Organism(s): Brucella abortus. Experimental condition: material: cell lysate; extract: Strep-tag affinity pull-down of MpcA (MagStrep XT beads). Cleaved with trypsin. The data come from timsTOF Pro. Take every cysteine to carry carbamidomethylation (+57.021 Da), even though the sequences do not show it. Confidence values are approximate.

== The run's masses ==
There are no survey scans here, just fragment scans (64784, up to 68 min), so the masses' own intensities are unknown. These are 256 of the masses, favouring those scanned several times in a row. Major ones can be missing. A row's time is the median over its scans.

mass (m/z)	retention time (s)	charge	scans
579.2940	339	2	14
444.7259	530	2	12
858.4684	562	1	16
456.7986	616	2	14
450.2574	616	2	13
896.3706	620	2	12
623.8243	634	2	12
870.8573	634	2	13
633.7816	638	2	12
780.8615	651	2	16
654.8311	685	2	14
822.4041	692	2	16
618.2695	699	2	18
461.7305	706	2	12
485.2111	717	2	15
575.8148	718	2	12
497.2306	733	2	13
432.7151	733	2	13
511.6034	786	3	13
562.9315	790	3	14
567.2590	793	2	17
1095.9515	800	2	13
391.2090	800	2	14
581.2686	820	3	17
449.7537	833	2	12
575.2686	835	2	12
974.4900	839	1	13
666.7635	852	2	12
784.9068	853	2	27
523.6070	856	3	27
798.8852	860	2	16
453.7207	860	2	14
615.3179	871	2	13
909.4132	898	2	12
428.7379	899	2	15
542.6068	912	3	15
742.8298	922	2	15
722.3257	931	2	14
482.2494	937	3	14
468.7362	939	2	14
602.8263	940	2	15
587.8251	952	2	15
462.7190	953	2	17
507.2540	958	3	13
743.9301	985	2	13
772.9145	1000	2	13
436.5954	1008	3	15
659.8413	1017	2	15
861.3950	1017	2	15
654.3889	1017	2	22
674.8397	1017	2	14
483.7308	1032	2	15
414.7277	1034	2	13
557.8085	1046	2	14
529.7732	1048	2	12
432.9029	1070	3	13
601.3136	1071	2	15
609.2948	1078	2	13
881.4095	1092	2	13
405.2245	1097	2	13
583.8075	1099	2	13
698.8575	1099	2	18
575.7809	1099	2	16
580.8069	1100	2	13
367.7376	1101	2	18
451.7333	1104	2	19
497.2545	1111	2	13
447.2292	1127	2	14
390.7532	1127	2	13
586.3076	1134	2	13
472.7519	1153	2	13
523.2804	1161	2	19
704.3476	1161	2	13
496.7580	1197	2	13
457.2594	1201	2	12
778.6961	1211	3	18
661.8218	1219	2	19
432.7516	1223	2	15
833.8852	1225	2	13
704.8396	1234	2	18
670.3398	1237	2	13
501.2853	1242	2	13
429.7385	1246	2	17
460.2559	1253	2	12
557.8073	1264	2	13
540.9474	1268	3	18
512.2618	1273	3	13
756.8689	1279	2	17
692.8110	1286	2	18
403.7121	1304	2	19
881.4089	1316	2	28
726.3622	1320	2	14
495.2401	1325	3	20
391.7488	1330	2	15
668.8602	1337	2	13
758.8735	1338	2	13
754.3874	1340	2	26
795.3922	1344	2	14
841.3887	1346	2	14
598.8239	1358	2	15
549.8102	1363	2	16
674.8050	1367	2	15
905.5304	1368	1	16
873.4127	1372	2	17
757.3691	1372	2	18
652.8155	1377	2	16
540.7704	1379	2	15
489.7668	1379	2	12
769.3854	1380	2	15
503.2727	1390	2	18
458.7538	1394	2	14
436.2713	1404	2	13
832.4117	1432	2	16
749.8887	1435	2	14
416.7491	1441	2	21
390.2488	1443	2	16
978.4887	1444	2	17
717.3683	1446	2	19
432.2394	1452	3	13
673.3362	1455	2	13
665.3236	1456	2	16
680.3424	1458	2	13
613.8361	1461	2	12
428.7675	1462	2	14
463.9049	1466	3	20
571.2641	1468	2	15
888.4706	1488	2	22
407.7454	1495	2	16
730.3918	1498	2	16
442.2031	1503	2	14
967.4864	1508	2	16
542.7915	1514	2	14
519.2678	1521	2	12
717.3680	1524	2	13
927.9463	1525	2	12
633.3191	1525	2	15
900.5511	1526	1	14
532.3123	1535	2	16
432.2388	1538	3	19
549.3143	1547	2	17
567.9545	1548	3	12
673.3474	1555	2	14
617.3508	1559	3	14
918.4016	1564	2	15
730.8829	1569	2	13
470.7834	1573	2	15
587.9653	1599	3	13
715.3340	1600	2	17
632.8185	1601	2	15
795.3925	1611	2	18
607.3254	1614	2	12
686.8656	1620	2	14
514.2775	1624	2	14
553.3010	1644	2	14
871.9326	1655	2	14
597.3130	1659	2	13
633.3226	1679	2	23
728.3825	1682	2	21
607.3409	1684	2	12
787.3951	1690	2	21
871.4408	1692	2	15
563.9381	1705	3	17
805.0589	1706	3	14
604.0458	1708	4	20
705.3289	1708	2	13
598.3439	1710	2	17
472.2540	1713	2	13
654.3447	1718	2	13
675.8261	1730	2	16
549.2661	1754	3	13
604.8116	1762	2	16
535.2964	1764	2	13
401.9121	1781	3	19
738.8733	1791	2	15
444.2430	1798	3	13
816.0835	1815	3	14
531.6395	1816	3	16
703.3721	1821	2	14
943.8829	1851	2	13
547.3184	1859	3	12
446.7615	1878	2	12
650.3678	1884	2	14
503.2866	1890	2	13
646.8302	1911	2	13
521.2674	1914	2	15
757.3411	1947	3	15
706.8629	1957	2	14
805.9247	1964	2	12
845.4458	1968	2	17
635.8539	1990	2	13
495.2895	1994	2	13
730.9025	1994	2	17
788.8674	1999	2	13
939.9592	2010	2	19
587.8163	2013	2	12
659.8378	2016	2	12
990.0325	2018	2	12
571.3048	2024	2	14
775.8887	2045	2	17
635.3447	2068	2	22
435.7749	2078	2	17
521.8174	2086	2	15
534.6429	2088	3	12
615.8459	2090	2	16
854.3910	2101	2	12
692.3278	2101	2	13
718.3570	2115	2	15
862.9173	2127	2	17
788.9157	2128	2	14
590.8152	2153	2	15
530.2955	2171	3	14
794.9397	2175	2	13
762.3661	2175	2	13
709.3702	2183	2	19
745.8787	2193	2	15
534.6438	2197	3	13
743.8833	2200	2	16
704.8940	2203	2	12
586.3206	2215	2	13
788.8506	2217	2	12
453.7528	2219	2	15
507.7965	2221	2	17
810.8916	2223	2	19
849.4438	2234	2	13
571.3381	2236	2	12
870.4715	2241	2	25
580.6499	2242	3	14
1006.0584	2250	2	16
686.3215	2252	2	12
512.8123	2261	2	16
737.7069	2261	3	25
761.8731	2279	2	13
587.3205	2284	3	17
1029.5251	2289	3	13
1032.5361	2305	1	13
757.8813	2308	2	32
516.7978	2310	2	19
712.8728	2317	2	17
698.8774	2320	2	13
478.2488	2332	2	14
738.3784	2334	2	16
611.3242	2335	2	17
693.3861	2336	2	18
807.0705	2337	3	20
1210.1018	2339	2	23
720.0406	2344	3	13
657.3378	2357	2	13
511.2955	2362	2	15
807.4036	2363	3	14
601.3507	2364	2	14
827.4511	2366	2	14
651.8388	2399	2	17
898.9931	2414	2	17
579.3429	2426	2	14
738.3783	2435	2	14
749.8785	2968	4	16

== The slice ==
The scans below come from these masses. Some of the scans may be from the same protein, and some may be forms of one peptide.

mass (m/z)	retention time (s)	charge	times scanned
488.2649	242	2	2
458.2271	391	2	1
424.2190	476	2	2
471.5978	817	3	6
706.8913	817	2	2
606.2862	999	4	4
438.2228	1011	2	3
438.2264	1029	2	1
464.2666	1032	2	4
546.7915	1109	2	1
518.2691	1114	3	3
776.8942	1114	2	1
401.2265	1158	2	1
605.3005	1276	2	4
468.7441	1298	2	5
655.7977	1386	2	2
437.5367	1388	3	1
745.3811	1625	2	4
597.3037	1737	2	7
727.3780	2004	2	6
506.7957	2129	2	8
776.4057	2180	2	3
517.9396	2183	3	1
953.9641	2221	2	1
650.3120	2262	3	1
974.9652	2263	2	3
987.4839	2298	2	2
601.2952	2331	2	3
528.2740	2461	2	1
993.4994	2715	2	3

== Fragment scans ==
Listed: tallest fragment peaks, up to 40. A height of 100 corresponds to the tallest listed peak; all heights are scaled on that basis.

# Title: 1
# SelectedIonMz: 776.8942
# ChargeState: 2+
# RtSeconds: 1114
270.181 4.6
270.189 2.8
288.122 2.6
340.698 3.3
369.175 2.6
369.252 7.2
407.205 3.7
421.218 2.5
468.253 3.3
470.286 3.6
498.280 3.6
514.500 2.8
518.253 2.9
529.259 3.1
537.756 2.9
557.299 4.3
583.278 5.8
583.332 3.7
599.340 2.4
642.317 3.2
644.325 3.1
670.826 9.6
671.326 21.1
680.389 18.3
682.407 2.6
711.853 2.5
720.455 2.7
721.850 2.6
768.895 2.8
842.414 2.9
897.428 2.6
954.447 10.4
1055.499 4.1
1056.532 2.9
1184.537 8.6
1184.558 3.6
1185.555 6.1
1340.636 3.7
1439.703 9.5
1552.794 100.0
Explained peaks: y5 = 583.332, y6 = 680.389, y8 = 897.428, y9 = 954.447, y10 = 1055.499, y11 = 1184.558, y12(2+) = 642.317, y13 = 1340.636, y13(2+) = 670.826, y14 = 1439.703, b3 = 270.181, b4 = 369.252, b6 = 599.340, y14-NH3(2+) = 711.853, parent = 1552.794, int PHTA = 407.205
Assignment: IVGVETGGCPHTAVR
Match probability: 0.90
From: Urease accessory protein UreG 2 (ureG2, Q57CE5)

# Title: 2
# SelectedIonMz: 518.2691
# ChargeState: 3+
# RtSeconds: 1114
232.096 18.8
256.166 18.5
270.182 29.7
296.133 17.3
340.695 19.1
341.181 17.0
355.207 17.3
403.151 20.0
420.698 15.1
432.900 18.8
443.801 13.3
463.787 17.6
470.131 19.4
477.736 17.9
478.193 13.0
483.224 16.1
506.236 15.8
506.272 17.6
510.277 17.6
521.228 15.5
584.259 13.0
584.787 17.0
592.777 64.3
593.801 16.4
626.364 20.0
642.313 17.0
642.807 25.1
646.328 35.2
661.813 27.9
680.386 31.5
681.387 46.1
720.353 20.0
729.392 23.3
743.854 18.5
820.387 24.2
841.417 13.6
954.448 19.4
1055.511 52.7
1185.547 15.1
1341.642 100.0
Same neutral mass as scan 1, in a different charge state and at about the same time. Shared peaks include that scan's b3, y6, y9, y10 and y12(2+).
Explained peaks: y6 = 680.386, y6(2+) = 340.695, y9 = 954.448, y9(2+) = 477.736, y10 = 1055.511, y11(2+) = 592.777, y12(2+) = 642.313, y14(2+) = 720.353, b3 = 270.182, y11-NH3(2+) = 584.259, y13-H2O(2+) = 661.813, int VGV = 256.166, int PHTAV = 506.272
Assignment: IVGVETGGCPHTAVR
Match probability: 0.90
From: Urease accessory protein UreG 2 (ureG2, Q57CE5)

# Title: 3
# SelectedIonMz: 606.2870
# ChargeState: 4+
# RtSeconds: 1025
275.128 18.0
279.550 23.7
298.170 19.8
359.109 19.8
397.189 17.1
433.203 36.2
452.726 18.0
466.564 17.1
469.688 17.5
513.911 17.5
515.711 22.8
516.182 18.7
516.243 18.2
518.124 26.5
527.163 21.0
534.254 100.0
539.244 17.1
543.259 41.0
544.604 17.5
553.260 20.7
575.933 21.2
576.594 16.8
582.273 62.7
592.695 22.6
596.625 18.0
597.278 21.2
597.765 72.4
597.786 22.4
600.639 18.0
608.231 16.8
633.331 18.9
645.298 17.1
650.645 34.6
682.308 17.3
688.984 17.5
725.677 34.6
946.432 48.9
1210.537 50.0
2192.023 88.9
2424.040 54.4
Explained peaks: -
Assignment: no reliable match

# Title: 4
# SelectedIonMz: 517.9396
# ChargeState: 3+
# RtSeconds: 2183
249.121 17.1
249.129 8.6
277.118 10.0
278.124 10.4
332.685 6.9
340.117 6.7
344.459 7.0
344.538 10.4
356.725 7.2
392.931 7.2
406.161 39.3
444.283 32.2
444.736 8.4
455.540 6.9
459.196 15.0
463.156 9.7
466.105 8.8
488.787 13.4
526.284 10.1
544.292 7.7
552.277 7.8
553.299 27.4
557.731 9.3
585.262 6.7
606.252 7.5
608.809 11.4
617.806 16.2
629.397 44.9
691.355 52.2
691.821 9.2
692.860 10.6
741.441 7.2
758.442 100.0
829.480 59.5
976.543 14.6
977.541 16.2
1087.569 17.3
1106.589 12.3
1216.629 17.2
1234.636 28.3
Explained peaks: y4 = 444.283, y6 = 629.397, y7 = 758.442, y8 = 829.480, y9 = 976.543, y10(2+) = 553.299, y11 = 1234.636, y12(2+) = 691.355, y10-H2O(2+) = 544.292, y11-H2O = 1216.629, y11-H2O(2+) = 608.809, int FE = 277.118, int FEE = 406.161, y9 M+1 = 977.541
Assignment: GIFEEFAEGKPVTK
Match probability: 0.99
From: Aspartate--tRNA(Asp/Asn) ligase (aspS, Q57DZ8)

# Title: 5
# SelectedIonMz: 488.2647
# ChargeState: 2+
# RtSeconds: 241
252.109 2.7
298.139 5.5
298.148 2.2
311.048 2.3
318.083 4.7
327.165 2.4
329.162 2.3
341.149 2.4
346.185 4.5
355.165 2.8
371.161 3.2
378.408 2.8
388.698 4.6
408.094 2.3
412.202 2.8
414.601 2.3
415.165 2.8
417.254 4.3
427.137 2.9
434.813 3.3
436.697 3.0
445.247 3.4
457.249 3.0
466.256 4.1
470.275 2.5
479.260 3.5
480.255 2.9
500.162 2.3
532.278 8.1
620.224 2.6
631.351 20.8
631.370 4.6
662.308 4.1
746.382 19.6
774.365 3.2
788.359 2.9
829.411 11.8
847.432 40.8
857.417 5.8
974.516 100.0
Explained peaks: y5 = 532.278, y6 = 631.351, y7 = 746.382, y8 = 847.432, y4-H2O = 457.249, y8-H2O = 829.411, b3-H2O = 327.165, parent-H2O(2+) = 479.260
Assignment: KTDVGSNVR
Match probability: 0.98
From: Aspartate--tRNA(Asp/Asn) ligase (aspS, Q57DZ8)

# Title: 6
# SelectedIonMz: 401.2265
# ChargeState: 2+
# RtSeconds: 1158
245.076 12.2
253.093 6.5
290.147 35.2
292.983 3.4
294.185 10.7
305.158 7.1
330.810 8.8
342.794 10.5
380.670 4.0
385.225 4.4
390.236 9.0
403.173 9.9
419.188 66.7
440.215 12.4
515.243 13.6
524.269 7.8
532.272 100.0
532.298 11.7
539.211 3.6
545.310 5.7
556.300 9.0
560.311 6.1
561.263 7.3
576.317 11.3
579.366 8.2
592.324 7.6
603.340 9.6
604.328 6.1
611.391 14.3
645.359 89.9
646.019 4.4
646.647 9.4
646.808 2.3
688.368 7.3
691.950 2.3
Explained peaks: y2 = 290.147, y3 = 419.188, y4 = 532.272, y5 = 645.359, y4-NH3 = 515.243, int ED = 245.076
Assignment: GVLIEDR
Match probability: 0.99
From: Urease accessory protein UreG 2 (ureG2, Q57CE5)

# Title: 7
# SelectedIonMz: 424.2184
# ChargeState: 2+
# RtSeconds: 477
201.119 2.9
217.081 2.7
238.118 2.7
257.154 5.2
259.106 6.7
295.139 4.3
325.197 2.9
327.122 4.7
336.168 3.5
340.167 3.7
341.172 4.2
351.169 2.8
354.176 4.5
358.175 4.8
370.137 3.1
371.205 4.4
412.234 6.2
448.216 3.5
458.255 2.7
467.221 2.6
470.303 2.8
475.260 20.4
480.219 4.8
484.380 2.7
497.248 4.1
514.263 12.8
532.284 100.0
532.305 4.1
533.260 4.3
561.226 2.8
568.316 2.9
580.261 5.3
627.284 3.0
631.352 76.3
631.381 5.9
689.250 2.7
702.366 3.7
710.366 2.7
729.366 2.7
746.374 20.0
Against scan 5, the neutral mass is about 128.09 Da lighter. Recurring here: scan 5's y5, y6 and y7.
Explained peaks: y4 = 475.260, y5 = 532.284, y6 = 631.352, y7 = 746.374, b2 = 217.081, y3-NH3 = 371.205, y5-H2O = 514.263
Assignment: TDVGSNVR
Match probability: 0.99
From: Aspartate--tRNA(Asp/Asn) ligase (aspS, Q57DZ8)

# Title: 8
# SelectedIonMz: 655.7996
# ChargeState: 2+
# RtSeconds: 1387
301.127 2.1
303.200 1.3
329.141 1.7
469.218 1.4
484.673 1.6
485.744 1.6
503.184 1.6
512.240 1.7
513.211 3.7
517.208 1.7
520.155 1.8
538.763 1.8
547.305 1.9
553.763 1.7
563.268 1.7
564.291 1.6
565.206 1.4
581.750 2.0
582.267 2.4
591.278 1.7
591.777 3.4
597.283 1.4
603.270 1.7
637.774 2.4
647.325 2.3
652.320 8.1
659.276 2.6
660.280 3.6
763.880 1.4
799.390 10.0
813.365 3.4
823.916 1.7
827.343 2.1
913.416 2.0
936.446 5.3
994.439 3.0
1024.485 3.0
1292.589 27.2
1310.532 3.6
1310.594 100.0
Explained peaks: y4 = 652.320, y5 = 799.390, y6 = 936.446, y7(2+) = 512.240, y9(2+) = 591.278, b6 = 659.276, y8-H2O(2+) = 553.763, y9-H2O(2+) = 582.267, b7-H2O = 827.343, parent = 1310.594
Assignment: EGTSHFWYQR
Match probability: 0.99
From: Succinate dehydrogenase hydrophobic membrane anchor subunit (BruAb1_1879, Q57AZ3)

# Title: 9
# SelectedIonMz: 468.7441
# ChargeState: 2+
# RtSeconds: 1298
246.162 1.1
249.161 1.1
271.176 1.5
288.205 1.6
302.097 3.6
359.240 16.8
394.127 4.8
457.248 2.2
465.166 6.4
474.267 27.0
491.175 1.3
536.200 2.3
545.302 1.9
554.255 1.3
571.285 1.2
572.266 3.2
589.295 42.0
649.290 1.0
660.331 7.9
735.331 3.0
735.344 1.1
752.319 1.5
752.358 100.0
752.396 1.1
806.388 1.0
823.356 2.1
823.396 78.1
Explained peaks: y2 = 288.205, y3 = 359.240, y4 = 474.267, y5 = 589.295, y6 = 752.358, y7 = 823.396, b6 = 649.290, y2-NH3 = 271.176, y5-H2O = 571.285, y5-NH3 = 572.266, y6-NH3 = 735.331, int DDA = 302.097, int YDD = 394.127
Assignment: IAYDDAIR
Match probability: 0.99
From: Aspartate--tRNA(Asp/Asn) ligase (aspS, Q57DZ8)

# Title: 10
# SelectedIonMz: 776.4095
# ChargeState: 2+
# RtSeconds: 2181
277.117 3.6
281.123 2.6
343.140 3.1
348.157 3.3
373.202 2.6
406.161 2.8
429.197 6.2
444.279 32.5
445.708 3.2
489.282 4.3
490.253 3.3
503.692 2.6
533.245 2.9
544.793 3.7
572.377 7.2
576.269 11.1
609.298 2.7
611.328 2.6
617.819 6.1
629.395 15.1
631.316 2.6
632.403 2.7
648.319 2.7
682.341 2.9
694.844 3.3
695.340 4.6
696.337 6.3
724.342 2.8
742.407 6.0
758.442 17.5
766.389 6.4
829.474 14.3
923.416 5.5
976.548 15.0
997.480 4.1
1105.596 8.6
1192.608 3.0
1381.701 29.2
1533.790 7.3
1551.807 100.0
The same neutral mass as scan 4, at another charge and at about the same time. Shared peaks include scan 4's y4, y6, y7, y8 and y9.
Explained peaks: y4 = 444.279, y5 = 572.377, y6 = 629.395, y7 = 758.442, y8 = 829.474, y9 = 976.548, y10 = 1105.596, y11(2+) = 617.819, y12 = 1381.701, b5 = 576.269, b8 = 923.416, y10-NH3(2+) = 544.793, y11-NH3(2+) = 609.298, y12-H2O(2+) = 682.341, b13-NH3(2+) = 694.844, parent = 1551.807, int FE = 277.117, int EFA = 348.157, int FEE = 406.161, b13-NH3(2+) M+1 = 695.340
Assignment: GIFEEFAEGKPVTK
Match probability: 0.99
From: Aspartate--tRNA(Asp/Asn) ligase (aspS, Q57DZ8)

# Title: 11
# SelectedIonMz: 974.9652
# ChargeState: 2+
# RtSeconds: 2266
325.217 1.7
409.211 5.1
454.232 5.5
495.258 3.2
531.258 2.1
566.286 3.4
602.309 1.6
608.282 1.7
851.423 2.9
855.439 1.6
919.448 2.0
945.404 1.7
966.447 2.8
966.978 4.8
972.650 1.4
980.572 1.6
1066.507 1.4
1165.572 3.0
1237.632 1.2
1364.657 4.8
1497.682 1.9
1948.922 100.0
Explained peaks: y5 = 495.258, y6 = 566.286, y10 = 1066.507, y11 = 1165.572, y13 = 1364.657, b4 = 454.232, parent-NH3(2+) = 966.447, parent = 1948.922
Assignment: NPIEMQAVTDHFAGSGFK
Match probability: 0.90
From: Aspartate--tRNA(Asp/Asn) ligase (aspS, Q57DZ8)

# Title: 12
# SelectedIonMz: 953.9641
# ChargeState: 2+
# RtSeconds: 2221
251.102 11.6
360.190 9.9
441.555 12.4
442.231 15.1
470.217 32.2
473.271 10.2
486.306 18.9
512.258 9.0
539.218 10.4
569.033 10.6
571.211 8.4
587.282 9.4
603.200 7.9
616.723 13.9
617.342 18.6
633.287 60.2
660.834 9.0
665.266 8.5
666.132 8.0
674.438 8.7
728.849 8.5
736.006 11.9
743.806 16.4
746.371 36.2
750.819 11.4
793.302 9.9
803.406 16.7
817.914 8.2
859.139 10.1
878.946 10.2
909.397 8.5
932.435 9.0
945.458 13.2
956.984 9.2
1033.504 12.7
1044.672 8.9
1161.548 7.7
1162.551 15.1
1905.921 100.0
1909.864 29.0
Explained peaks: y4 = 486.306, y5 = 617.342, y7 = 803.406, y8 = 932.435, y9 = 1033.504, y10 = 1161.548, b5 = 470.217, b6 = 633.287, b7 = 746.371, a5 = 442.231, parent-NH3(2+) = 945.458, int PVY = 360.190, int PVYI = 473.271
Assignment: SADPVYIQTEEGMPLTR
Match probability: 0.99
From: Oxidoreductase, Gfo/Idh/MocA family (BruAb1_1589, Q57BS0)

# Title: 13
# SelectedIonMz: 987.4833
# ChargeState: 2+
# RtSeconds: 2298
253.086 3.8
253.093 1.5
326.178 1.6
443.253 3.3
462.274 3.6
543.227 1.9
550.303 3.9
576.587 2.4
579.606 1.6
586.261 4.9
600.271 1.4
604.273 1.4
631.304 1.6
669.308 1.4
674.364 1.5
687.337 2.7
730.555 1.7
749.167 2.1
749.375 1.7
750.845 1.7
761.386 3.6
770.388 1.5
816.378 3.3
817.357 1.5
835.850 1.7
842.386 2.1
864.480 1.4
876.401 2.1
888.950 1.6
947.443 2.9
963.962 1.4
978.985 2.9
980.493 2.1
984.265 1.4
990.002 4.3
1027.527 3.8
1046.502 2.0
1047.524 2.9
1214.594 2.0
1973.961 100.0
Explained peaks: y4 = 462.274, y7 = 761.386, y8 = 876.401, y9 = 947.443, y10 = 1046.502, b2 = 253.093, b5 = 586.261, b9 = 1027.527, b6-H2O = 669.308, parent-NH3(2+) = 978.985, parent = 1973.961
Assignment: DHYGITQIVADPDSPAFK
Match probability: 0.90
From: Aspartate--tRNA(Asp/Asn) ligase (aspS, Q57DZ8)

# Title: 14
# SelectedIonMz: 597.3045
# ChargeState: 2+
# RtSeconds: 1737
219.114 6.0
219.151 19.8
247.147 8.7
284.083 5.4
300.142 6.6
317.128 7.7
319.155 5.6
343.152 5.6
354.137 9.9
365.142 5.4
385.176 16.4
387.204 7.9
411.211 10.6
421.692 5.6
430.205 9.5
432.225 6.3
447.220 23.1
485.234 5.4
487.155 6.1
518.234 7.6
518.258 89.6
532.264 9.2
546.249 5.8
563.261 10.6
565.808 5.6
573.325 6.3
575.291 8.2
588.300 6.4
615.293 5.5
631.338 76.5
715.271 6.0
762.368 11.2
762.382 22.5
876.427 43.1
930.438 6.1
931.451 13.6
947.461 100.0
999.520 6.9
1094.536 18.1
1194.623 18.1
Explained peaks: y4 = 447.220, y5 = 518.258, y6 = 631.338, y7 = 762.382, y8 = 876.427, y9 = 947.461, y10 = 1094.536, b2 = 247.147, b4 = 432.225, b5 = 563.261, y8-NH3(2+) = 430.205, y9-NH3 = 930.438, a2 = 219.151, parent-H2O(2+) = 588.300, int FA = 219.114, int ANM = 317.128
Assignment: VFANMIANDAK
Match probability: 0.99
From: Aspartate--tRNA(Asp/Asn) ligase (aspS, Q57DZ8)

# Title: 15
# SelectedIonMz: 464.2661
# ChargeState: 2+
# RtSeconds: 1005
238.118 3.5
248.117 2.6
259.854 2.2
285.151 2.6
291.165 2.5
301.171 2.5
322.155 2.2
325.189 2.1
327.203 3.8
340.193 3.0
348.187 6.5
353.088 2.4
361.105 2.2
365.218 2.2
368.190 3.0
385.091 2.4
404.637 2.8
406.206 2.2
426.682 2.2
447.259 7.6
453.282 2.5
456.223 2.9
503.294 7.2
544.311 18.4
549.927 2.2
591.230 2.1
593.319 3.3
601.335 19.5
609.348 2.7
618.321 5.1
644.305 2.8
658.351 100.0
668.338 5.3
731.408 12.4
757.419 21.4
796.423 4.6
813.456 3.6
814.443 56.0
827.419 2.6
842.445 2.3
Explained peaks: y3 = 291.165, y4 = 348.187, y5 = 447.259, y6 = 544.311, y7 = 601.335, y7(2+) = 301.171, y8 = 658.351, y9 = 757.419, y10 = 814.443, b4 = 327.203, y10-H2O = 796.423
Assignment: IGVGGPVGSGK
Match probability: 0.99
From: Urease accessory protein UreG 2 (ureG2, Q57CE5)

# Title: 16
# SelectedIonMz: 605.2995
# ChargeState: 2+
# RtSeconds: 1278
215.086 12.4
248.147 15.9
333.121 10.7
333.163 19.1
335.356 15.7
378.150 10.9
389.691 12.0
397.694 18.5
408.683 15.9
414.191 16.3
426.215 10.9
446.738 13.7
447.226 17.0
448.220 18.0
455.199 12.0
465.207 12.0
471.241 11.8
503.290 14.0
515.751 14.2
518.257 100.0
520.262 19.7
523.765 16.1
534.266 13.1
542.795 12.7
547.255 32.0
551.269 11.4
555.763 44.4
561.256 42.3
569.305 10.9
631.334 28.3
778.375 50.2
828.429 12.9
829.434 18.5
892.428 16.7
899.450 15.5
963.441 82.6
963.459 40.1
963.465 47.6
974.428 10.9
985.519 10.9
Against scan 14, the neutral mass is about 15.99 Da heavier. Shared peaks include that scan's y4, y5 and y6. Moved by the same mass: scan 14's y7 to 778.375, y8 to 892.428, y9 to 963.459.
Explained peaks: y4 = 447.226, y5 = 518.257, y6 = 631.334, y7 = 778.375, y7(2+) = 389.691, y8 = 892.428, y9 = 963.459, y10(2+) = 555.763, y10-CH4SO(2+) = 523.765, y10-NH3(2+) = 547.255, b5-H2O = 561.256, b9-H2O = 974.428, int ANM[+15.9949] = 333.121
Assignment: VFANM[+15.9949]IANDAK
Match probability: 0.99
From: Aspartate--tRNA(Asp/Asn) ligase (aspS, Q57DZ8)

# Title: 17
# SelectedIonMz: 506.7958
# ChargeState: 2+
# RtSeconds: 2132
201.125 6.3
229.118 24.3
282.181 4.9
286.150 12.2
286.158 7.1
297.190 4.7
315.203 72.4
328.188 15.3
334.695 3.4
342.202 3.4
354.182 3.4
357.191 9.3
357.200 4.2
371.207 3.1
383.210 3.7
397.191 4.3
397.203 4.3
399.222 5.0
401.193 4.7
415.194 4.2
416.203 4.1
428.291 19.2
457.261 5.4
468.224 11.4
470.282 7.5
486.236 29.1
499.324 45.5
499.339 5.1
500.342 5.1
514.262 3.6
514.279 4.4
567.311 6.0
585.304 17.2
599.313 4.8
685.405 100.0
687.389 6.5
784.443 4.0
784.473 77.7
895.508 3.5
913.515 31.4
Explained peaks: y3 = 315.203, y4 = 428.291, y5 = 499.324, y6 = 685.405, y7 = 784.473, y8 = 913.515, y8(2+) = 457.261, b2 = 229.118, b3 = 328.188, b4 = 514.262, b5 = 585.304, y6-NH3(2+) = 334.695, y8-H2O = 895.508, a2 = 201.125, int AIP = 282.181, int VW = 286.158, int VWA = 357.191, int WAI = 371.207, int EVWA = 486.236
Assignment: VEVWAIPAK
Match probability: 0.99
From: Aspartate--tRNA(Asp/Asn) ligase (aspS, Q57DZ8)

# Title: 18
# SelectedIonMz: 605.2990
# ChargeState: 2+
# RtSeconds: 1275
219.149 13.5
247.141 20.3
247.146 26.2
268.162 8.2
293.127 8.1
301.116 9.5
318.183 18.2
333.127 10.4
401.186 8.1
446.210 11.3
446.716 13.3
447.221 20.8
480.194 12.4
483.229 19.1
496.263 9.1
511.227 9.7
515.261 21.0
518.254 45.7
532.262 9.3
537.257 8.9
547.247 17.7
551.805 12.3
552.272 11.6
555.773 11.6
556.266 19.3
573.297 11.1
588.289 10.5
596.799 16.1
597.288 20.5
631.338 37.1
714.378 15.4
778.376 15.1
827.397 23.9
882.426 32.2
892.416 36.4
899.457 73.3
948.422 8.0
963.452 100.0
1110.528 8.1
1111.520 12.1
Same precursor as scan 16 and at about the same time. The peaks in common include scan 16's y4, y5, y6, y7, y8, y9 and y10(2+).
Explained peaks: y4 = 447.221, y5 = 518.254, y6 = 631.338, y7 = 778.376, y8 = 892.416, y8(2+) = 446.716, y9 = 963.452, y10 = 1110.528, y10(2+) = 555.773, b2 = 247.146, b3 = 318.183, y7-CH4SO = 714.378, y9-CH4SO = 899.457, y10-NH3(2+) = 547.247, b5-CH4SO = 515.261, a2 = 219.149, parent-NH3(2+) = 596.799, int AND = 301.116, int ANM[+15.9949]I = 446.210, int FANM[+15.9949] = 480.194
Assignment: VFANM[+15.9949]IANDAK
Match probability: 0.99
From: Aspartate--tRNA(Asp/Asn) ligase (aspS, Q57DZ8)

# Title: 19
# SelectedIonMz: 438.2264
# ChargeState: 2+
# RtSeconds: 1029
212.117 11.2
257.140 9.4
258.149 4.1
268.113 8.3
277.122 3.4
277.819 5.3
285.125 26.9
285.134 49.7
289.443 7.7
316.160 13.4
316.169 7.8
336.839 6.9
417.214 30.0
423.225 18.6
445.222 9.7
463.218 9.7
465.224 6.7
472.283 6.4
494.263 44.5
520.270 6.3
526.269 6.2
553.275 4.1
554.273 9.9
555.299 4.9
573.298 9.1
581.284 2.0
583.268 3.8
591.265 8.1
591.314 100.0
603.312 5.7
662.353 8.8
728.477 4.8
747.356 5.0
Explained peaks: y3 = 423.225, y4 = 494.263, y5 = 591.314, b2 = 285.134, y2-H2O = 258.149, y5-H2O = 573.298, a2 = 257.140
Assignment: FHPAFEK
Match probability: 0.95
From: Oxidoreductase, Gfo/Idh/MocA family (BruAb1_1589, Q57BS0)

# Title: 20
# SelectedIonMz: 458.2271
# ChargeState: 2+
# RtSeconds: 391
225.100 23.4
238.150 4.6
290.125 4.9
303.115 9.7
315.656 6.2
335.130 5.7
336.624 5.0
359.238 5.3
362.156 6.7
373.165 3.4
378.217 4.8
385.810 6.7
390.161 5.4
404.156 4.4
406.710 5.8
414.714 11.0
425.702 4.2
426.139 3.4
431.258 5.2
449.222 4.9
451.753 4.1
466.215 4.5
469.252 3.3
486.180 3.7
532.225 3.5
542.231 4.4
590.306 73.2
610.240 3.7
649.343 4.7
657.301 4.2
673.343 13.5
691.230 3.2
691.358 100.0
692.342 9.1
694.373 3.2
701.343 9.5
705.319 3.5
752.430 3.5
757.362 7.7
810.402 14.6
Explained peaks: y3 = 359.238, y5 = 590.306, y6 = 691.358, y7(2+) = 414.714, b2 = 225.100, b4 = 486.180, y6-H2O = 673.343, y7-H2O = 810.402, b6-H2O = 610.240, parent-H2O(2+) = 449.222, int CAA = 303.115
Assignment: SHTCAALR
Match probability: 0.99
From: Aspartate--tRNA(Asp/Asn) ligase (aspS, Q57DZ8)

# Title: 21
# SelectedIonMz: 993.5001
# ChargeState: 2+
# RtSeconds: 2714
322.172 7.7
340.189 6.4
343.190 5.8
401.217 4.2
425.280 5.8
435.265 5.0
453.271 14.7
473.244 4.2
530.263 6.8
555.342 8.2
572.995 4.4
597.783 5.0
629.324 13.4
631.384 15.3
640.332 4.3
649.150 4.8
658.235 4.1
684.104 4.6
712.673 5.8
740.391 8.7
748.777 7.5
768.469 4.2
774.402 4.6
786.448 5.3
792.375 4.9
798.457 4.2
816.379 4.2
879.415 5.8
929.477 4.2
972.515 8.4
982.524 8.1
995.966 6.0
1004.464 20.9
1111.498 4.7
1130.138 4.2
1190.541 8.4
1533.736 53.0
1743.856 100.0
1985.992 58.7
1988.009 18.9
Explained peaks: y5 = 629.324, y6 = 792.375, y8 = 1004.464, y10 = 1190.541, y13 = 1533.736, y15 = 1743.856, b3 = 340.189, b4 = 453.271, b9 = 982.524, b3-H2O = 322.172, b4-H2O = 435.265, b6-H2O = 631.384, parent = 1985.992, int PVFG = 401.217, int PVFGE = 530.263
Assignment: ELPLPVFGEPDYPEDIR
Match probability: 0.90
From: Aspartate--tRNA(Asp/Asn) ligase (aspS, Q57DZ8)

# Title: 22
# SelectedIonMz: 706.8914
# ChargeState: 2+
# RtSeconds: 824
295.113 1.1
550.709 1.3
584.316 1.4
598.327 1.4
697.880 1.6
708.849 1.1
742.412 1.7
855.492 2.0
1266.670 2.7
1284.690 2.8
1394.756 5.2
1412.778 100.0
Explained peaks: y8 = 742.412, y9 = 855.492, y13 = 1284.690, b12(2+) = 598.327, b13 = 1266.670, parent-H2O(2+) = 697.880, parent = 1412.778
Assignment: KEGDKLEGAGPIAK
Match probability: 0.90
From: Aspartate--tRNA(Asp/Asn) ligase (aspS, Q57DZ8)

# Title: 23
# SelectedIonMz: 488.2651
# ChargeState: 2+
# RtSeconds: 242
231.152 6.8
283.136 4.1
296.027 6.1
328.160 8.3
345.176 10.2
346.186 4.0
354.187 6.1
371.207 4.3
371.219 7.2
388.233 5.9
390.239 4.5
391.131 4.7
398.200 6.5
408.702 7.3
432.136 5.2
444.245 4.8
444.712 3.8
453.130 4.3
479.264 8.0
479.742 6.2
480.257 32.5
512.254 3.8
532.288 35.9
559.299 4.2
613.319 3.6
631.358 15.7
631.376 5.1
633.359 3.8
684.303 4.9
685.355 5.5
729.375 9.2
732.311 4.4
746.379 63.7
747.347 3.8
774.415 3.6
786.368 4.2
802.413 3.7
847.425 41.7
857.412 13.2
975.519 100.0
Same precursor as scan 5 and at about the same time. Shared peaks include that scan's y5, y6, y7 and y8.
Explained peaks: y3 = 388.233, y5 = 532.288, y6 = 631.358, y7 = 746.379, y8 = 847.425, b3 = 345.176, b4 = 444.245, y3-NH3 = 371.207, parent-H2O(2+) = 479.264, parent = 975.519
Assignment: KTDVGSNVR
Match probability: 0.99
From: Aspartate--tRNA(Asp/Asn) ligase (aspS, Q57DZ8)

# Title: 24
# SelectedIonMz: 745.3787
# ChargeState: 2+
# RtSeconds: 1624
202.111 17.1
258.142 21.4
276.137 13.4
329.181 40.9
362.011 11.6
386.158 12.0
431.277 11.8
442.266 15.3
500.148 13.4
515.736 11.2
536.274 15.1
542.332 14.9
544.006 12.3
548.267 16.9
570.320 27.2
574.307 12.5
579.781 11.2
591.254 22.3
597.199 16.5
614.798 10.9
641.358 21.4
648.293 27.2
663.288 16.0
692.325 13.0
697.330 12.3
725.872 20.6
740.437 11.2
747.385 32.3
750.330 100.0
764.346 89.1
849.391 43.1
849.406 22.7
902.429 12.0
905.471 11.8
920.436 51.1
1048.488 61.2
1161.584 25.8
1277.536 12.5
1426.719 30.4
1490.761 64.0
Explained peaks: y5 = 548.267, y6 = 663.288, y7 = 750.330, y8 = 849.391, y9 = 920.436, y10 = 1048.488, y11 = 1161.584, b3 = 258.142, b4 = 329.181, b5 = 442.266, b6 = 570.320, b7 = 641.358, b8 = 740.437, y9-H2O = 902.429, y10-H2O(2+) = 515.736, a6 = 542.332
Assignment: SLGALQAVSDSNAEK
Match probability: 0.99
From: Oxidoreductase, Gfo/Idh/MocA family (BruAb1_1589, Q57BS0)

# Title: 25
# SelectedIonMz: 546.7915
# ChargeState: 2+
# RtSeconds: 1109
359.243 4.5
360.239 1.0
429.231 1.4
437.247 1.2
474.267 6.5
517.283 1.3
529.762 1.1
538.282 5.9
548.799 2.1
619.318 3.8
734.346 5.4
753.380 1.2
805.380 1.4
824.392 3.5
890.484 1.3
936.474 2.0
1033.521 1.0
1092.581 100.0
Against scan 9, this peptide measures about 156.09 Da heavier. Recurring here: scan 9's y3 and y4. Shifted by that mass: scan 9's b6 to 805.380 (b7 here).
Explained peaks: y3 = 359.243, y4 = 474.267, y8 = 936.474, b5 = 619.318, b6 = 734.346, b7 = 805.380, parent-NH3(2+) = 538.282, parent = 1092.581
Assignment: RIAYDDAIR
Match probability: 0.99
From: Aspartate--tRNA(Asp/Asn) ligase (aspS, Q57DZ8)

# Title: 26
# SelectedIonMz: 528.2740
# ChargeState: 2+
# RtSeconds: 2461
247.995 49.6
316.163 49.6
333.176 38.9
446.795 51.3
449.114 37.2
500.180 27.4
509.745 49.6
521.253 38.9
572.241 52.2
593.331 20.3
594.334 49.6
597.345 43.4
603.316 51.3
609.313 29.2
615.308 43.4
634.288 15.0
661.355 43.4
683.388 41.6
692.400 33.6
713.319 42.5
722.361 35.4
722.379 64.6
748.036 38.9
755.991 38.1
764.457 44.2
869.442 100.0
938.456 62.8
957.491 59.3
Explained peaks: -
Assignment: unidentified

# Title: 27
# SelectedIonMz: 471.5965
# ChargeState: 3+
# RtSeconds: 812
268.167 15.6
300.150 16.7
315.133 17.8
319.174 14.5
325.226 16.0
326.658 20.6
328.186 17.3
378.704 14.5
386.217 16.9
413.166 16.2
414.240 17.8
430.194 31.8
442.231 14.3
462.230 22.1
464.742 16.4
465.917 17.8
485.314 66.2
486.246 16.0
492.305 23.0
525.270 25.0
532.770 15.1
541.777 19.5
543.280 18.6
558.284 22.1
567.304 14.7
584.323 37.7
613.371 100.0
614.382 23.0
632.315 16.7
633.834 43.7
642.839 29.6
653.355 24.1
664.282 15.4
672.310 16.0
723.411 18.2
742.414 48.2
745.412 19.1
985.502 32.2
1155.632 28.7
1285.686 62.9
Explained peaks: y5 = 485.314, y7 = 613.371, y8 = 742.414, y10(2+) = 492.305, y12 = 1155.632, y13(2+) = 642.839, b4 = 430.194, b5 = 558.284, b9(2+) = 464.742, b10 = 985.502, b11(2+) = 541.777, b13(2+) = 633.834, b4-NH3 = 413.166, b6-H2O = 653.355, b11-H2O(2+) = 532.770, parent-NH3(3+) = 465.917, int GPI = 268.167, int EGAG = 315.133
Assignment: KEGDKLEGAGPIAK
Match probability: 0.99
From: Aspartate--tRNA(Asp/Asn) ligase (aspS, Q57DZ8)

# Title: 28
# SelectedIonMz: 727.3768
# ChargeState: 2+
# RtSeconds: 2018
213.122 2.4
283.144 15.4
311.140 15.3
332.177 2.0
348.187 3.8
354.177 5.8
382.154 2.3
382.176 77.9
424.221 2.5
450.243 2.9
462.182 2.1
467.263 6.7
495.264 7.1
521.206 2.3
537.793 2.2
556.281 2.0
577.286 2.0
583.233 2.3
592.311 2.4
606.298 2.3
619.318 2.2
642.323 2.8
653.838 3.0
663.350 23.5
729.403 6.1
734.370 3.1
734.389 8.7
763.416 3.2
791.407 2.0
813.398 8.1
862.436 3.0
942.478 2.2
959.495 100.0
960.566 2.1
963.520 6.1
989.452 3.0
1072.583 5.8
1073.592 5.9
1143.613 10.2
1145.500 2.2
Explained peaks: y5 = 663.350, y6 = 734.389, y7 = 862.436, y8 = 959.495, y9 = 1072.583, y10 = 1143.613, y11(2+) = 653.838, b2 = 311.140, b3 = 382.176, b4 = 495.264, b5 = 592.311, b7 = 791.407, y8-NH3 = 942.478, a2 = 283.144, a3 = 354.177, a4 = 467.263, a7 = 763.416, y9 M+1 = 1073.592
Assignment: FYALPQAPQQYK
Match probability: 0.99
From: Aspartate--tRNA(Asp/Asn) ligase (aspS, Q57DZ8)

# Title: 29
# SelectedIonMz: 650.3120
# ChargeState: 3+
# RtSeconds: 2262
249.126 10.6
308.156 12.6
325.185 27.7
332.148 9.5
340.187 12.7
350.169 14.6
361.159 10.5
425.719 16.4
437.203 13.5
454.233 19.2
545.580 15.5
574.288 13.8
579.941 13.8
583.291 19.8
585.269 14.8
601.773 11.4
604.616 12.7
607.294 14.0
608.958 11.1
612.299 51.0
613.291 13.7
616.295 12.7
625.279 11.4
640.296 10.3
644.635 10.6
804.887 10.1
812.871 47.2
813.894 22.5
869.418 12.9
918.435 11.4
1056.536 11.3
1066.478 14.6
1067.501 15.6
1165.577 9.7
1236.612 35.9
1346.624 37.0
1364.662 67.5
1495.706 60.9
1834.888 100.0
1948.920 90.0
Same neutral mass as scan 11, at another charge and at about the same time. Shared peaks include scan 11's b4, y11 and y13.
Explained peaks: y8(2+) = 425.719, y10 = 1066.478, y11 = 1165.577, y11(2+) = 583.291, y12 = 1236.612, y13 = 1364.662, y14 = 1495.706, y15(2+) = 812.871, y16(2+) = 869.418, y17 = 1834.888, y17(3+) = 612.299, b3 = 325.185, b4 = 454.233, b5 = 585.269, y11-H2O(2+) = 574.288, y13-H2O = 1346.624, b3-NH3 = 308.156, b4-NH3 = 437.203, parent-NH3(3+) = 644.635, parent = 1948.920, int PIE = 340.187
Assignment: NPIEMQAVTDHFAGSGFK
Match probability: 0.99
From: Aspartate--tRNA(Asp/Asn) ligase (aspS, Q57DZ8)

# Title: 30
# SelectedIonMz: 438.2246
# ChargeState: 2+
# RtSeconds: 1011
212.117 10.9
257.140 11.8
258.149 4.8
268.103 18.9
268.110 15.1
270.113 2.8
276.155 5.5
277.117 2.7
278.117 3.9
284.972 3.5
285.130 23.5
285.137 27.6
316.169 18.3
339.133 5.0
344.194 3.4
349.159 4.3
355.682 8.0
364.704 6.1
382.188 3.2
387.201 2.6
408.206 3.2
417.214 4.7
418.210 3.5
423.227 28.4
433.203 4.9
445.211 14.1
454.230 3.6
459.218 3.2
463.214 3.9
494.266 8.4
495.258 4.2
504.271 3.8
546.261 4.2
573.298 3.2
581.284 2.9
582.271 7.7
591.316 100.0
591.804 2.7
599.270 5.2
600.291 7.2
The same precursor as scan 19 and at about the same time. Shared peaks include scan 19's b2, y3, y4 and y5.
Explained peaks: y2 = 276.155, y3 = 423.227, y4 = 494.266, y5 = 591.316, b2 = 285.137, b3 = 382.188, b5 = 600.291, y2-H2O = 258.149, y5-H2O = 573.298, y6-H2O(2+) = 355.682, b5-H2O = 582.271, a2 = 257.140, int FE = 277.117, int PAF = 316.169, int PAFE = 445.211
Assignment: FHPAFEK
Match probability: 0.98
From: Oxidoreductase, Gfo/Idh/MocA family (BruAb1_1589, Q57BS0)

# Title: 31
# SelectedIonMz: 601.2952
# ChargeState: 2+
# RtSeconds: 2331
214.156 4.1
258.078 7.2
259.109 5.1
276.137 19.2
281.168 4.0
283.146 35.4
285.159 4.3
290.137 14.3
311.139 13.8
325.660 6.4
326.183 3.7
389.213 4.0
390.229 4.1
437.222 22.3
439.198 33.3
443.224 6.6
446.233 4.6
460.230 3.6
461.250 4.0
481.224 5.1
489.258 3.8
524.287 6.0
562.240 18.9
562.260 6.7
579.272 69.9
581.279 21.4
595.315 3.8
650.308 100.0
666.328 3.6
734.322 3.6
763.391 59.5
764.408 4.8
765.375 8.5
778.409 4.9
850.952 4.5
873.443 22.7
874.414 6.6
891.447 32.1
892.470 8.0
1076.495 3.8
Explained peaks: y4 = 579.272, y4(2+) = 290.137, y5 = 650.308, y5(2+) = 325.660, y6 = 763.391, y7 = 891.447, y7(2+) = 446.233, b2 = 311.139, b3 = 439.198, y4-NH3 = 562.240, y7-NH3 = 874.414, a2 = 283.146
Assignment: YFQIAPCFR
Match probability: 0.99
From: Aspartate--tRNA(Asp/Asn) ligase (aspS, Q57DZ8)

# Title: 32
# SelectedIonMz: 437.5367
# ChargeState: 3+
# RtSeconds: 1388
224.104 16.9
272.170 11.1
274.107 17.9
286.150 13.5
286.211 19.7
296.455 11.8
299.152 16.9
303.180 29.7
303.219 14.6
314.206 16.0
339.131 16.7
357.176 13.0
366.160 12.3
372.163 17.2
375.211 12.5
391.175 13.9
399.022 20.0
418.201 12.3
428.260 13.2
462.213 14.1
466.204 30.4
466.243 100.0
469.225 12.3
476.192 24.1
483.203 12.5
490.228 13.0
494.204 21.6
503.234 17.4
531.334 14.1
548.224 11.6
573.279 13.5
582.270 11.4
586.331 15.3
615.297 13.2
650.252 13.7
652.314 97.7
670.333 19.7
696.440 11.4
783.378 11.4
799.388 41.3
Explained peaks: y2 = 303.180, y3 = 466.243, y4 = 652.314, y5 = 799.388, y2-NH3 = 286.150, y7-H2O(2+) = 503.234, y9-H2O(2+) = 582.270, b5-H2O = 494.204, int SHF = 372.163
Assignment: EGTSHFWYQR
Match probability: 0.90
From: Succinate dehydrogenase hydrophobic membrane anchor subunit (BruAb1_1879, Q57AZ3)

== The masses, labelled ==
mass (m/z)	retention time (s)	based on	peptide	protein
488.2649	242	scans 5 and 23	KTDVGSNVR	aspS
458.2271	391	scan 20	SHTCAALR	aspS
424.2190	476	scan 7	TDVGSNVR	aspS
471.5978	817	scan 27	KEGDKLEGAGPIAK	aspS
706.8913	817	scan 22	KEGDKLEGAGPIAK	aspS
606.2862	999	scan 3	unknown	-
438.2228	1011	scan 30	FHPAFEK	Oxidoreductase, Gfo/Idh/MocA family (Q57BS0)
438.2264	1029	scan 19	FHPAFEK	Oxidoreductase, Gfo/Idh/MocA family (Q57BS0)
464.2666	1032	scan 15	IGVGGPVGSGK	ureG2
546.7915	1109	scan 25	RIAYDDAIR	aspS
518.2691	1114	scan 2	IVGVETGGCPHTAVR	ureG2
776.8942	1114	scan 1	IVGVETGGCPHTAVR	ureG2
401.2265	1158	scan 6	GVLIEDR	ureG2
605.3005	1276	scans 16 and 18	VFANM[+15.9949]IANDAK	aspS
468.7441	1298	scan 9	IAYDDAIR	aspS
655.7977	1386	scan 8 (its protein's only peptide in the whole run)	EGTSHFWYQR	Succinate dehydrogenase hydrophobic membrane anchor subunit (Q57AZ3) (rests on one peptide)
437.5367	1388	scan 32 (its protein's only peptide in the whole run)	EGTSHFWYQR	Succinate dehydrogenase hydrophobic membrane anchor subunit (Q57AZ3) (rests on one peptide)
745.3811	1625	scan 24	SLGALQAVSDSNAEK	Oxidoreductase, Gfo/Idh/MocA family (Q57BS0)
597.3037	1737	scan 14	VFANMIANDAK	aspS
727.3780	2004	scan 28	FYALPQAPQQYK	aspS
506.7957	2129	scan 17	VEVWAIPAK	aspS
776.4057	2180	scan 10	GIFEEFAEGKPVTK	aspS
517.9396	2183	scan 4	GIFEEFAEGKPVTK	aspS
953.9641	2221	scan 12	SADPVYIQTEEGMPLTR	Oxidoreductase, Gfo/Idh/MocA family (Q57BS0)
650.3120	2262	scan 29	NPIEMQAVTDHFAGSGFK	aspS
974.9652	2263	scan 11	NPIEMQAVTDHFAGSGFK	aspS
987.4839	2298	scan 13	DHYGITQIVADPDSPAFK	aspS
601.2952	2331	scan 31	YFQIAPCFR	aspS
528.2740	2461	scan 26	unknown	-
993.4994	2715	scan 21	ELPLPVFGEPDYPEDIR	aspS

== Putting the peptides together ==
- Scans 1, 2, 6 and 15: 3 peptides of Urease accessory protein UreG 2 (ureG2, Q57CE5). These scans cover residues 7-17 and 57-78 of its 212 residues.
- Scans 4, 5, 7, 9, 10, 11, 13, 14, 16, 17, 18, 20, 21, 22, 23, 25, 27, 28, 29 and 31: 14 peptides of Aspartate--tRNA(Asp/Asn) ligase (aspS, Q57DZ8). These scans cover residues 6-22, 43-60, 109-125, 191-202, 213-221, 259-272, 276-284, 295-332 and 362-375 of its 595 residues.
- Scans 12, 19, 24 and 30: 3 peptides of Oxidoreductase, Gfo/Idh/MocA family (BruAb1_1589, Q57BS0). These scans cover residues 23-37, 122-128 and 264-280 of its 318 residues.